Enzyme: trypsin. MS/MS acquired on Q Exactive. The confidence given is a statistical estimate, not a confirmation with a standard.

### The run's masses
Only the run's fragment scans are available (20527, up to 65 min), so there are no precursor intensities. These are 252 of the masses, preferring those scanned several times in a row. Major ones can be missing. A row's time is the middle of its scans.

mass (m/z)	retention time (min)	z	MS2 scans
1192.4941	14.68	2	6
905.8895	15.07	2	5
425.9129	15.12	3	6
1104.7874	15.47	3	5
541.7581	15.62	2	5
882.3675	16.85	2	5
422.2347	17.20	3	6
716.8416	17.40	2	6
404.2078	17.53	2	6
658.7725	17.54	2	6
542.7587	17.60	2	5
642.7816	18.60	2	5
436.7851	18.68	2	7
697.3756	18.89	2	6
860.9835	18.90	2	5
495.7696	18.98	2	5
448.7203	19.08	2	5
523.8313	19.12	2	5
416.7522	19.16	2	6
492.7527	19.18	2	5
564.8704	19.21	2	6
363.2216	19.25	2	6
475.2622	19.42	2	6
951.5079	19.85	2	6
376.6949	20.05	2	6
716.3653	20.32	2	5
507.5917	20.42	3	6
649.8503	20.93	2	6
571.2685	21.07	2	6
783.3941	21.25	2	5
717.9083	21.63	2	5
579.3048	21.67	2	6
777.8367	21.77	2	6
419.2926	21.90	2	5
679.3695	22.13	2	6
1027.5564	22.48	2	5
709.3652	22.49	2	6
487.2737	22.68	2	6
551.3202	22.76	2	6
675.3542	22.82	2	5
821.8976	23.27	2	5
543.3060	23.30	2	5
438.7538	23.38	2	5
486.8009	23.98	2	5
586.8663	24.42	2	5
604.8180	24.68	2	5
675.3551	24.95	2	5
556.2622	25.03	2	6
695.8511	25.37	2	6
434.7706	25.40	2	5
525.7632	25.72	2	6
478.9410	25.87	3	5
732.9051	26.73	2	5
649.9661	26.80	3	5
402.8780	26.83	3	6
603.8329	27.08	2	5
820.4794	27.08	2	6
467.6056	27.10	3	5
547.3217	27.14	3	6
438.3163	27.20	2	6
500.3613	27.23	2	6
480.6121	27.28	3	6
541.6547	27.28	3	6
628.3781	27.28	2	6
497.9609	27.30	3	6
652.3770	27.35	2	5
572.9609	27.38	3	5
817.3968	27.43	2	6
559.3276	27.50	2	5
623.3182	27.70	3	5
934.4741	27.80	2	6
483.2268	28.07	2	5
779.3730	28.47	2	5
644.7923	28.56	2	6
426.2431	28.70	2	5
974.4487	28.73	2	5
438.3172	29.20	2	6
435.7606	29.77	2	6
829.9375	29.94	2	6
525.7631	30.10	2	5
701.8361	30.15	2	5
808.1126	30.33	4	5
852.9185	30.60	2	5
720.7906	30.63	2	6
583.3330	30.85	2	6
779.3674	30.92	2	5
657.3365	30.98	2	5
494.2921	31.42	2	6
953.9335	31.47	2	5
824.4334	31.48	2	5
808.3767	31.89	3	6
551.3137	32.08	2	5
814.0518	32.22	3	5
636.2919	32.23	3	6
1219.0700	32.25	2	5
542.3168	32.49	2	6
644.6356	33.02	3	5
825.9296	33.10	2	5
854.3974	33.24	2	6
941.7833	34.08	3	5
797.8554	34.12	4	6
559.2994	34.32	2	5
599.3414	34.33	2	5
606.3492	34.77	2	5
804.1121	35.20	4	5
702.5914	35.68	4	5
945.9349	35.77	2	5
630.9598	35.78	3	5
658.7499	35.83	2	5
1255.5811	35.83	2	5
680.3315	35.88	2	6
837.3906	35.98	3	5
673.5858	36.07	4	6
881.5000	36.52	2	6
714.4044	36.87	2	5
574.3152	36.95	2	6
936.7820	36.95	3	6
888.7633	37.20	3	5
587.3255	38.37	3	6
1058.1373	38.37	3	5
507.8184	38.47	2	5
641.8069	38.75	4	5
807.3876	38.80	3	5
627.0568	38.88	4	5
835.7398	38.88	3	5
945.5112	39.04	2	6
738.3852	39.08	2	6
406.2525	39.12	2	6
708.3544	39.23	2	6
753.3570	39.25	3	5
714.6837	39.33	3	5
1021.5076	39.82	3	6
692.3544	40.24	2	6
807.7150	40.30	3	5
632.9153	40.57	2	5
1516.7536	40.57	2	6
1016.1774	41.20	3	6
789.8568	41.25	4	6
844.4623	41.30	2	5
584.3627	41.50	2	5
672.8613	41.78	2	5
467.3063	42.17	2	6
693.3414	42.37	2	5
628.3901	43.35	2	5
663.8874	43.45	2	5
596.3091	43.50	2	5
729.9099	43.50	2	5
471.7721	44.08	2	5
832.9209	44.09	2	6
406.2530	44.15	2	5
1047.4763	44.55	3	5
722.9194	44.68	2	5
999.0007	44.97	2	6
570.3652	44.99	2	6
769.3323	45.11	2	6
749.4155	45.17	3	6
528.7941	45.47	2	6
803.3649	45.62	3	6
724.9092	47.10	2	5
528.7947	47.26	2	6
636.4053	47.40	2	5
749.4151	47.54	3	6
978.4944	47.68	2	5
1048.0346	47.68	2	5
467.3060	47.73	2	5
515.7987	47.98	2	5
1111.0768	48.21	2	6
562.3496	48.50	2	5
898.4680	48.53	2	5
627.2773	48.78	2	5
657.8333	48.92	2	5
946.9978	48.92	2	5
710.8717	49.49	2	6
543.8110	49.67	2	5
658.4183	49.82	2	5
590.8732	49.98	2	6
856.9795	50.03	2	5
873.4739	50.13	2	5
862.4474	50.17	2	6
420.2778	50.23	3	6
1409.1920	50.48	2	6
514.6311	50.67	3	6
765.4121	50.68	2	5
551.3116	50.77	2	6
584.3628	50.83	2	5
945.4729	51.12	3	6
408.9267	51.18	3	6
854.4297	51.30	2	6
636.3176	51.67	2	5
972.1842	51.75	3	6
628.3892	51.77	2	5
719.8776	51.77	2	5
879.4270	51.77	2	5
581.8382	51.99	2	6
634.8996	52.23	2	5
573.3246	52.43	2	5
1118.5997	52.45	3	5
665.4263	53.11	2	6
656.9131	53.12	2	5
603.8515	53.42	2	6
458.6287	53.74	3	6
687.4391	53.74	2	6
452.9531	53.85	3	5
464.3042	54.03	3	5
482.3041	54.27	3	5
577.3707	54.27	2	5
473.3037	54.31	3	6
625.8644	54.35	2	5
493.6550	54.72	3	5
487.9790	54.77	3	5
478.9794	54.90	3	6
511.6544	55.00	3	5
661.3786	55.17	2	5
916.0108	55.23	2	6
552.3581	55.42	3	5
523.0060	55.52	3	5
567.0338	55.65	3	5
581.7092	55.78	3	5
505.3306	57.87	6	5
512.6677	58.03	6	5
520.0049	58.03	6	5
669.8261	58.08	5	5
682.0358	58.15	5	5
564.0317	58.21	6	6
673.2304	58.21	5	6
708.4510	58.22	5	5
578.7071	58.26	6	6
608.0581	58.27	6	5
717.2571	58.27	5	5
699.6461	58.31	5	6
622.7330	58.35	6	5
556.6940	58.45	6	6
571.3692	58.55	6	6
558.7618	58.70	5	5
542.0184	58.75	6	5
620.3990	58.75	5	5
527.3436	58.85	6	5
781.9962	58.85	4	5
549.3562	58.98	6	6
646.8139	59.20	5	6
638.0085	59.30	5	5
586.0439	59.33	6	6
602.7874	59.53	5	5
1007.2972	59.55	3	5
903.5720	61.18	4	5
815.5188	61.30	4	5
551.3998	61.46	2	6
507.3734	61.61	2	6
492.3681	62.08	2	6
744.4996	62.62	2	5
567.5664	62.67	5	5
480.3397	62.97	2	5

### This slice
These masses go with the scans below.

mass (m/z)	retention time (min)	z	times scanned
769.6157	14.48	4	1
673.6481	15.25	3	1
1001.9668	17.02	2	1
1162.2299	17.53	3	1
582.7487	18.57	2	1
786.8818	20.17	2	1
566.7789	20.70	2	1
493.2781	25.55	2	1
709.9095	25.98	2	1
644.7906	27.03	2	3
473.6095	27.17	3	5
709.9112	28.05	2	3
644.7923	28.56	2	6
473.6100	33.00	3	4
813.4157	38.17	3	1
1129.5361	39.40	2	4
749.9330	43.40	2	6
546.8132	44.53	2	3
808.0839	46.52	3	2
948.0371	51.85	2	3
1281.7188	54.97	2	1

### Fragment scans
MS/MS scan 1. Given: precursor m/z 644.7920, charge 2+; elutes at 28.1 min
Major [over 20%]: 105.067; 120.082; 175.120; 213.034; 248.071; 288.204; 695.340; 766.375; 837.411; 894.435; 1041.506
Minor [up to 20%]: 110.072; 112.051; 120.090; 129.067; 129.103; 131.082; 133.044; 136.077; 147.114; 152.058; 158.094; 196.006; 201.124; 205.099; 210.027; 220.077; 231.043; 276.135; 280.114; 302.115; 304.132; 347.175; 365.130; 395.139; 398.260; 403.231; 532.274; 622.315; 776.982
Putative peptide: SC(cam)FGAAYEDLR, probability 0.99
Fragment annotation:
F immonium: 120.08
int(GA): 129.07
C(cam) immonium: 133.04
Y immonium: 136.08
y1-NH3: 158.09
y1: 175.12
int(FG): 205.10
a2: 220.08
b2: 248.07
int(FGA): 276.14
y2: 288.20
int(FGAA): 347.18
int(C(cam)FG): 365.13
b3: 395.14
y3: 403.23
y4: 532.27
y5: 695.34
y6: 766.38
y7: 837.41
y8: 894.44
y9: 1041.51

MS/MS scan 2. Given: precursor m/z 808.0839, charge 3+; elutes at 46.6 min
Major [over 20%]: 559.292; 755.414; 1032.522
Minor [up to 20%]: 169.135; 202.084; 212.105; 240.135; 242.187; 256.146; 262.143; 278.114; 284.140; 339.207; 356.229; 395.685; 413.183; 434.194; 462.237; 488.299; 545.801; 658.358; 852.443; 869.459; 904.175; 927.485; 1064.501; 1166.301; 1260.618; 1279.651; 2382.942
Putative peptide: LKNPTVEYMNSIYNPVPWEK, probability 0.90
Fragment annotation:
int(NS): 202.08
int(NP): 212.11
b2: 242.19
int(PW-CO): 256.15
int(YN): 278.11
int(PW): 284.14
b3-NH3: 339.21
b3: 356.23
int(PWE): 413.18
y3: 462.24
y4: 559.29
y5: 658.36
y6: 755.41
y7: 869.46
y8: 1032.52

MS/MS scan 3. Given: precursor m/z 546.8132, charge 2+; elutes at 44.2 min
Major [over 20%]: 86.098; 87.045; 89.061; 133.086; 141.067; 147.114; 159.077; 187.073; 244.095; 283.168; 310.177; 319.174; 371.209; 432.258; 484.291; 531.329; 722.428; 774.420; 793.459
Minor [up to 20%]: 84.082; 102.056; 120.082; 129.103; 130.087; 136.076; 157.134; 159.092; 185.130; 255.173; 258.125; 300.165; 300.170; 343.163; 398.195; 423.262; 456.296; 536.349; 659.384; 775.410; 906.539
Putative peptide: GELAWIIYK, probability 0.99
Fragment annotation:
K-NH3 immonium: 84.08
L/I immonium: 86.10
E immonium: 102.06
y1-H2O: 129.10
y1-NH3: 130.09
Y immonium: 136.08
y1: 147.11
int(LA-CO): 157.13
a2: 159.08
W immonium: 159.09
int(LA): 185.13
b2: 187.07
int(AW): 258.13
int(WI): 300.17
y2: 310.18
int(LAW): 371.21
y3: 423.26
int(LAWI): 484.29
y4: 536.35
y5: 722.43
y6: 793.46
y7: 906.54

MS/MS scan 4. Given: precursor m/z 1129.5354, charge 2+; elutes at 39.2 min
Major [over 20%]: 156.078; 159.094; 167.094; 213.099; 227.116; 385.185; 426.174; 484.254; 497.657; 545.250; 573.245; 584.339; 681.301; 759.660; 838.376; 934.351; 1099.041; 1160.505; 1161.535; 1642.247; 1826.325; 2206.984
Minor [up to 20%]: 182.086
Putative peptide: unassigned

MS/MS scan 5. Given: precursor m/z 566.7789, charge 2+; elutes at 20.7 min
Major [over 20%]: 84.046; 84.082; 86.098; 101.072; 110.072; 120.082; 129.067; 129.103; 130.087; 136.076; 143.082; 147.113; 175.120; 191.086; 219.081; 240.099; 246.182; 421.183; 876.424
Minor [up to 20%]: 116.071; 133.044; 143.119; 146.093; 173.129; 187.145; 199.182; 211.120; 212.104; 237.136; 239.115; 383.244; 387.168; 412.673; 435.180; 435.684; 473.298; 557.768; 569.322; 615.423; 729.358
Putative peptide: QQFC(cam)WHVK, probability 0.99
Fragment annotation:
Q-NH3 immonium: 84.05
K-NH3 immonium: 84.08
a1: 101.07
H immonium: 110.07
F immonium: 120.08
y1-H2O: 129.10
y1-NH3: 130.09
C(cam) immonium: 133.04
y1: 147.11
int(HV): 237.14
b2-H2O: 239.12
b2-NH3: 240.10
y2: 246.18
y3: 383.24
b3-NH3: 387.17
b6-H2O++: 435.18
precursor-H2O++: 557.77
y4: 569.32
y5: 729.36
y6: 876.42

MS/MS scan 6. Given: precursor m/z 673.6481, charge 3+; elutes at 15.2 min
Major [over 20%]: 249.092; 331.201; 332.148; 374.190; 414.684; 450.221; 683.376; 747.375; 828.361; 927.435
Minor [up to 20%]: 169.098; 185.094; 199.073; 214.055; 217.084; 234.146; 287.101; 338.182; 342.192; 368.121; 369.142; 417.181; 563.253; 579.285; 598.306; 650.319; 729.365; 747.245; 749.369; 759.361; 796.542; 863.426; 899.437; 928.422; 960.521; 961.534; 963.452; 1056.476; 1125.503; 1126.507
Putative peptide: TM(ox)IVHDDVESEPAM(ox)TPSK, probability 0.99
Fragment annotation:
int(PA): 169.10
b2-CH4SO: 185.09
int(ES-H2O): 199.07
int(ES): 217.08
y2: 234.15
b2: 249.09
y3: 331.20
y7-CH4SO++: 342.19
int(HDD): 368.12
y7++: 374.19
b7++: 414.68
int(PAM(ox)T): 417.18
b10-H2O++: 563.25
y5: 579.29
b5: 598.31
y6: 650.32
y7-CH4SO: 683.38
y7-H2O: 729.37
y7: 747.38
b7: 828.36
b8-CH4SO: 863.43
a8: 899.44
b8: 927.44
y9: 963.45
b9: 1056.48
b10-H2O: 1125.50
b10-H2O M+1: 1126.51

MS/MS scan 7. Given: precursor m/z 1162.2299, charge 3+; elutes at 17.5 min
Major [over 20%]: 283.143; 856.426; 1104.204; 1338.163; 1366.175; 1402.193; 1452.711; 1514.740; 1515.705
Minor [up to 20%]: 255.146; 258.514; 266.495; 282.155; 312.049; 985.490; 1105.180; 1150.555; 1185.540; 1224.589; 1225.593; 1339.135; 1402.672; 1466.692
Putative peptide: SSPGQPEAGPEGAQERPSQAAPAVEAEGPGSSQAPR, probability 0.60 or something else, probability 0.40
Fragment annotation:
y2-NH3: 255.15
int(PGQ): 283.14
y9: 856.43
y34+++: 1104.20
b24++: 1150.56
y12: 1185.54
y25++: 1224.59
y28++: 1366.18
y15: 1452.71
y31++: 1514.74

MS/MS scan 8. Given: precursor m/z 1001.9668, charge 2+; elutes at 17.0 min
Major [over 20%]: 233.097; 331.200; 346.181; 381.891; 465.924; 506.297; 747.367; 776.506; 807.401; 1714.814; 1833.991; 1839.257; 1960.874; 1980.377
Putative peptide: TMIVHDDVESEPAM(ox)TPSK, probability 0.60 or something else, probability 0.40
Fragment annotation:
b2: 233.10
y3: 331.20
b3: 346.18
y7: 747.37

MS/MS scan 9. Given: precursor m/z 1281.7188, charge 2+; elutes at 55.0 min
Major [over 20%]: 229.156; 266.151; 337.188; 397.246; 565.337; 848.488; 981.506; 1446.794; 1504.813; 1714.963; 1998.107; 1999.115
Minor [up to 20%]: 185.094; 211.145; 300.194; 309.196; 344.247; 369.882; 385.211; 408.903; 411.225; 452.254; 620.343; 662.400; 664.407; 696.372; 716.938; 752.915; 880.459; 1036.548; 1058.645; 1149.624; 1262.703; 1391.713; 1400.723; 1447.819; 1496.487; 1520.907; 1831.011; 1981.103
Putative peptide: KPSPAQAAETPALELPLPSVPAPAPL, probability 0.90
Fragment annotation:
int(PS): 185.09
y2-H2O: 211.15
y2: 229.16
int(PAP): 266.15
y3: 300.19
int(PAPA): 337.19
y4: 397.25
int(PALE): 411.23
int(PSVPA): 452.25
y6: 565.34
y7: 664.41
b14++: 696.37
b15++: 752.92
y9: 848.49
b9: 880.46
b10: 981.51
y11: 1058.65
b14: 1391.71
b15: 1504.81
b17: 1714.96
b20: 1998.11
b20 M+1: 1999.12

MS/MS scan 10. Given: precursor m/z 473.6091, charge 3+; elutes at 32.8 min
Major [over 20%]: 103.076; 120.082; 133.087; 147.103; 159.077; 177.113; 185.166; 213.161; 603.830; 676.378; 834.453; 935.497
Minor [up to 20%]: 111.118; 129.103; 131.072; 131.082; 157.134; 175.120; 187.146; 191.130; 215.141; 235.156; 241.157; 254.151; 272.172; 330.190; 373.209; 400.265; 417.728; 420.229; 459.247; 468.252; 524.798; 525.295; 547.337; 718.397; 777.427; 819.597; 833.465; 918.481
Putative peptide: VLSALTGTEFKPR, probability 0.99
Fragment annotation:
F immonium: 120.08
int(SA-CO): 131.08
int(SA): 159.08
y1: 175.12
a2: 185.17
int(LT-CO): 187.15
b2: 213.16
int(LT): 215.14
y2: 272.17
int(SALT): 373.21
y3: 400.27
y7++: 417.73
y8-H2O++: 459.25
y8++: 468.25
y9++: 524.80
y9++ M+1: 525.30
y4: 547.34
y11++: 603.83
y5: 676.38
y6: 777.43
y7: 834.45
y8: 935.50

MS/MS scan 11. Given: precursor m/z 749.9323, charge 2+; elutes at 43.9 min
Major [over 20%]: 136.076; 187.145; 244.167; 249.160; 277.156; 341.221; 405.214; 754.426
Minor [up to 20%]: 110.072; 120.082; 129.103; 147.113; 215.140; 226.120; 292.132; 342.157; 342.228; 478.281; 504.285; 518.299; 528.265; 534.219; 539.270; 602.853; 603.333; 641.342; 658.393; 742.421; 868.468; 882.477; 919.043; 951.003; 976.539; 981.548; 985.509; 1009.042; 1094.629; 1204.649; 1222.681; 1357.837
Putative peptide: LYQLLNLHYPPK, probability 0.99
Fragment annotation:
H immonium: 110.07
y1-H2O: 129.10
Y immonium: 136.08
y1: 147.11
y2: 244.17
a2: 249.16
b2: 277.16
int(YQ): 292.13
y3: 341.22
b3: 405.21
int(LNLH): 478.28
y4: 504.29
b4: 518.30
y10-NH3++: 603.33
y5: 641.34
y6: 754.43
y7: 868.47
y8: 981.55
y9: 1094.63

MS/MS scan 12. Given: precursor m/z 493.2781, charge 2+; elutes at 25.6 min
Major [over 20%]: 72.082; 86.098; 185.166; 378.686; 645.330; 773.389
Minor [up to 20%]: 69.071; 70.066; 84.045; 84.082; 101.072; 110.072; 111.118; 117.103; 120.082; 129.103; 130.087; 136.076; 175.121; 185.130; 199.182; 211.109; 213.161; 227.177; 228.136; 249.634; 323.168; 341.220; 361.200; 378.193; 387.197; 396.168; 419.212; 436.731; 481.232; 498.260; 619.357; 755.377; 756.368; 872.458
Putative peptide: IVQFHWR, probability 0.99
Fragment annotation:
V immonium: 72.08
Q-NH3 immonium: 84.05
L/I immonium: 86.10
Q immonium: 101.07
H immonium: 110.07
F immonium: 120.08
y1: 175.12
a2: 185.17
b2: 213.16
int(VQ): 228.14
y4++: 323.17
b3: 341.22
y2: 361.20
y5-NH3++: 378.69
y5++: 387.20
y6++: 436.73
y3-NH3: 481.23
y3: 498.26
y4: 645.33
y5-NH3: 756.37
y5: 773.39
y6: 872.46

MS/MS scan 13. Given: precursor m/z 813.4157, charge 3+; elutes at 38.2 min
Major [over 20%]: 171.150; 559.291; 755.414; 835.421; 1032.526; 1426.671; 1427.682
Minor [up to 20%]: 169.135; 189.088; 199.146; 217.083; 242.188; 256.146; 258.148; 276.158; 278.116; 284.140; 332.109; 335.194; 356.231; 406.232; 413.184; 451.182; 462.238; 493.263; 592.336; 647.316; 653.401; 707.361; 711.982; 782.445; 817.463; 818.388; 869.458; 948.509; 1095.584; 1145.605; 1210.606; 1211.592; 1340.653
Relative to scan 2, the neutral mass is about 16.00 Da heavier. Shared peaks include scan 2's b2, b3, y3, y4, y6, y7 and y8.
Putative peptide: LKNPTVEYM(ox)NSIYNPVPWEK, probability 0.99
Fragment annotation:
b2: 242.19
int(PW-CO): 256.15
y2-H2O: 258.15
y2: 276.16
int(YN): 278.12
int(PW): 284.14
b3: 356.23
int(PWE): 413.18
y3: 462.24
y4: 559.29
b11++: 647.32
b6: 653.40
y6: 755.41
b7: 782.45
y7: 869.46
y8: 1032.53
y9: 1145.61

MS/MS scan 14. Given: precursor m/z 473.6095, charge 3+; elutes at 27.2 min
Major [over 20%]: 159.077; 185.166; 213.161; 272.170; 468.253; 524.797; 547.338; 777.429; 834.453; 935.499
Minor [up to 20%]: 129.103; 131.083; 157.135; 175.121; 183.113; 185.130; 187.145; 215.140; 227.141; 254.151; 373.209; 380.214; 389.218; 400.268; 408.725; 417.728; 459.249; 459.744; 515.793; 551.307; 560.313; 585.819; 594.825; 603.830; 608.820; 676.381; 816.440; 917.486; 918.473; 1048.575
Same precursor as scan 10, but 6 min earlier. The peaks in common include scan 10's y5, y6, y7, y7++, y8, y8++, y9++ and y11++.
Putative peptide: VLSALTGTEFKPR, probability 0.99
Fragment annotation:
int(SA-CO): 131.08
int(AL-CO): 157.14
int(SA): 159.08
y1: 175.12
int(AL): 185.13
a2: 185.17
int(LT-CO): 187.15
b2: 213.16
int(LT): 215.14
y2: 272.17
int(SALT): 373.21
y6-H2O++: 380.21
y6++: 389.22
y3: 400.27
y7-H2O++: 408.73
y7++: 417.73
y8-H2O++: 459.25
y8-NH3++: 459.74
y8++: 468.25
y9-H2O++: 515.79
y9++: 524.80
y4: 547.34
y10-H2O++: 551.31
y10++: 560.31
y11-H2O++: 594.83
y11++: 603.83
y5: 676.38
y6: 777.43
y7-H2O: 816.44
y7: 834.45
y8-H2O: 917.49
y8-NH3: 918.47
y8: 935.50
y9: 1048.58

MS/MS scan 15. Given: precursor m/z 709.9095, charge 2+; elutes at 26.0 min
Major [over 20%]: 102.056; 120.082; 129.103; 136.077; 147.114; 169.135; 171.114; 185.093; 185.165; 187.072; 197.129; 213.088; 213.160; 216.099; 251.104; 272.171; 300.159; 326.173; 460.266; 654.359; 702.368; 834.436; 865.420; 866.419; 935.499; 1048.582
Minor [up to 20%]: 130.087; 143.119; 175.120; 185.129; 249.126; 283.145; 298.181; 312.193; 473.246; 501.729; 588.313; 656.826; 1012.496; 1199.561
Same neutral mass as scan 10, in a different charge state, but 7 min earlier. Shared peaks include that scan's b2, y1, y2, y7 and y8.
Putative peptide: VLSALTGTEFKPR, probability 0.99
Fragment annotation:
E immonium: 102.06
F immonium: 120.08
y1: 175.12
a2: 185.17
b2: 213.16
y2: 272.17
y7: 834.44
y8: 935.50
y9: 1048.58

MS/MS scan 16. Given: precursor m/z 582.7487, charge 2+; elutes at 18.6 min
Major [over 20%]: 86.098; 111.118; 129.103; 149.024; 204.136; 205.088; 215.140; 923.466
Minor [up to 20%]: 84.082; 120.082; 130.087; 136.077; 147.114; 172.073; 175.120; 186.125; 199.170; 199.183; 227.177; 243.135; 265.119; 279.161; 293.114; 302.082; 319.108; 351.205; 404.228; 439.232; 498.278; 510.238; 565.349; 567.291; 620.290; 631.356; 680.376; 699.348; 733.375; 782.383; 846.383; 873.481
Putative peptide: GNM(ox)M(ox)SNFFGK, probability 0.99
Fragment annotation:
K-NH3 immonium: 84.08
F immonium: 120.08
y1-H2O: 129.10
y1-NH3: 130.09
y1: 147.11
b2: 172.07
y2-H2O: 186.13
y2: 204.14
b3-NH3: 302.08
b3: 319.11
y3: 351.21
y4: 498.28
y6: 699.35
y7-CH4SO: 782.38
y7: 846.38

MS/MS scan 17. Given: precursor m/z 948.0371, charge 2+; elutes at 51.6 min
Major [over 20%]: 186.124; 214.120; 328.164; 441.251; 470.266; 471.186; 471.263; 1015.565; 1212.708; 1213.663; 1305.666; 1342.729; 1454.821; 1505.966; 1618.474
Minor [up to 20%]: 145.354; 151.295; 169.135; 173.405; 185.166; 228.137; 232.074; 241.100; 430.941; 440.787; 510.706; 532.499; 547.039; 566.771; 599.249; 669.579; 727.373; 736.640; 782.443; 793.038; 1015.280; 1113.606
Putative peptide: NVNLIEVSLSDLKPPEK, probability 0.90
Fragment annotation:
a2: 186.12
b2: 214.12
b3: 328.16
b4: 441.25
y4: 470.27
b7: 782.44
y13: 1454.82

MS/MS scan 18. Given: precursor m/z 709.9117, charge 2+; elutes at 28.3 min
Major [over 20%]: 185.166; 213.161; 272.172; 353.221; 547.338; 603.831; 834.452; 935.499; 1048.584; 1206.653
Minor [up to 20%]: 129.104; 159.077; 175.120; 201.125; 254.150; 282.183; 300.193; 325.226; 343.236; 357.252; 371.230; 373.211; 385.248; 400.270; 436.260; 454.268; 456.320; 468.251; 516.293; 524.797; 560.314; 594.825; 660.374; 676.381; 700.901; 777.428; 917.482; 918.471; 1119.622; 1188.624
The same neutral mass as scan 14, at another charge. The peaks in common include that scan's y6, y7, y8, y8++, y9, y9++, y10++ and y11++.
Putative peptide: VLSALTGTEFKPR, probability 0.99
Fragment annotation:
int(SA): 159.08
y1: 175.12
a2: 185.17
int(LS): 201.13
b2: 213.16
y2: 272.17
b3-H2O: 282.18
b3: 300.19
a4: 343.24
b4-H2O: 353.22
b4: 371.23
int(SALT): 373.21
int(LSAL): 385.25
y3: 400.27
y8++: 468.25
y9++: 524.80
y4: 547.34
y10++: 560.31
y11-H2O++: 594.83
y11++: 603.83
y12++: 660.37
y5: 676.38
precursor-H2O++: 700.90
y6: 777.43
y7: 834.45
y8-H2O: 917.48
y8-NH3: 918.47
y8: 935.50
y9: 1048.58
y10: 1119.62
y11: 1206.65

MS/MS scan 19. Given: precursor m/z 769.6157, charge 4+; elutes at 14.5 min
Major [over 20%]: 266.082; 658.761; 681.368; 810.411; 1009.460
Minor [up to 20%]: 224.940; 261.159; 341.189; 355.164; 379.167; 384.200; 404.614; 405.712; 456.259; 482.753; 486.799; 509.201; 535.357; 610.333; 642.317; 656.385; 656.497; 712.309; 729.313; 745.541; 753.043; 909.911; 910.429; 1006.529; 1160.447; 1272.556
Putative peptide: RVAEPGAEATSSTGEESGSEHPPAVPM(ox)HNK, probability 0.55 or something else, probability 0.45
Fragment annotation:
y2: 261.16
b7++: 341.19
int(AEPG): 355.16
b8++: 405.71
b4: 456.26
b10-H2O++: 482.75
b6: 610.33
b7: 681.37
b8: 810.41
y17++: 909.91
y9: 1006.53

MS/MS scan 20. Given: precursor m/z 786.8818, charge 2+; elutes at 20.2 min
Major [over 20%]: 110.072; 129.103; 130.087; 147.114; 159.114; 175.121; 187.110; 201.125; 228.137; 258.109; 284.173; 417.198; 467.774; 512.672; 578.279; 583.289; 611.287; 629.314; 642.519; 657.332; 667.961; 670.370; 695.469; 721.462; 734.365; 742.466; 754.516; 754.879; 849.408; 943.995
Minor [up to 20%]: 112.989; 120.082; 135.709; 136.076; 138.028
Putative peptide: SVETGHLDGVFM(ox)HK, probability 0.99
Fragment annotation:
H immonium: 110.07
F immonium: 120.08
y1-H2O: 129.10
y1-NH3: 130.09
y1: 147.11
a2: 159.11
b2: 187.11
y2: 284.17
b4: 417.20
y4: 578.28
a6: 583.29
b6: 611.29
y11++: 629.31
y6-CH4SO: 670.37
y6: 734.37
precursor-CH4SO++: 754.88
y7: 849.41

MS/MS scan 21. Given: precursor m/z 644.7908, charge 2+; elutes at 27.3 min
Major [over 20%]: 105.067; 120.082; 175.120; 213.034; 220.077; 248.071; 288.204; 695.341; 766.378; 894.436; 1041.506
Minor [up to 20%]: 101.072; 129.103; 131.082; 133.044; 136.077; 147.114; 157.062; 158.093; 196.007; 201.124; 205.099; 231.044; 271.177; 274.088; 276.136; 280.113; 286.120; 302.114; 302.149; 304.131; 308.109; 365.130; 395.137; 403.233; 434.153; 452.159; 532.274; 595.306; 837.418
Same precursor as scan 1. Recurring here: scan 1's y2, y3, y4, y5, y6, y7, y8 and y9.
Putative peptide: SC(cam)FGAAYEDLR, probability 0.99
Fragment annotation:
F immonium: 120.08
C(cam) immonium: 133.04
Y immonium: 136.08
y1-NH3: 158.09
y1: 175.12
int(FG): 205.10
a2: 220.08
b2: 248.07
y2-NH3: 271.18
int(FGA): 276.14
int(C(cam)F-CO): 280.11
y2: 288.20
int(C(cam)F): 308.11
int(C(cam)FG): 365.13
b3: 395.14
y3: 403.23
b4-H2O: 434.15
b4: 452.16
y4: 532.27
y5: 695.34
y6: 766.38
y7: 837.42
y8: 894.44
y9: 1041.51

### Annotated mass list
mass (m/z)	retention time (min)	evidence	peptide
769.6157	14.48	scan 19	RVAEPGAEATSSTGEESGSEHPPAVPM(ox)HNK (uncertain)
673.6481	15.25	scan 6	TM(ox)IVHDDVESEPAM(ox)TPSK
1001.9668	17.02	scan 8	TMIVHDDVESEPAM(ox)TPSK (uncertain)
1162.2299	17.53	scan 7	SSPGQPEAGPEGAQERPSQAAPAVEAEGPGSSQAPR (uncertain)
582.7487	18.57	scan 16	GNM(ox)M(ox)SNFFGK
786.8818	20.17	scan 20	SVETGHLDGVFM(ox)HK
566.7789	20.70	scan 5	QQFC(cam)WHVK
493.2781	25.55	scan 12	IVQFHWR
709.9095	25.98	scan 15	VLSALTGTEFKPR
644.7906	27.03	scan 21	SC(cam)FGAAYEDLR
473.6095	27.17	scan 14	VLSALTGTEFKPR
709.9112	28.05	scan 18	VLSALTGTEFKPR
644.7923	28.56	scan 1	SC(cam)FGAAYEDLR
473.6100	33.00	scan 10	VLSALTGTEFKPR
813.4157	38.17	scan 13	LKNPTVEYM(ox)NSIYNPVPWEK
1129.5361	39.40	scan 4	unknown
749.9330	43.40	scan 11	LYQLLNLHYPPK
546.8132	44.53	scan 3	GELAWIIYK
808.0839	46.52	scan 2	LKNPTVEYMNSIYNPVPWEK
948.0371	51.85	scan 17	NVNLIEVSLSDLKPPEK
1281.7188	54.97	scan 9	KPSPAQAAETPALELPLPSVPAPAPL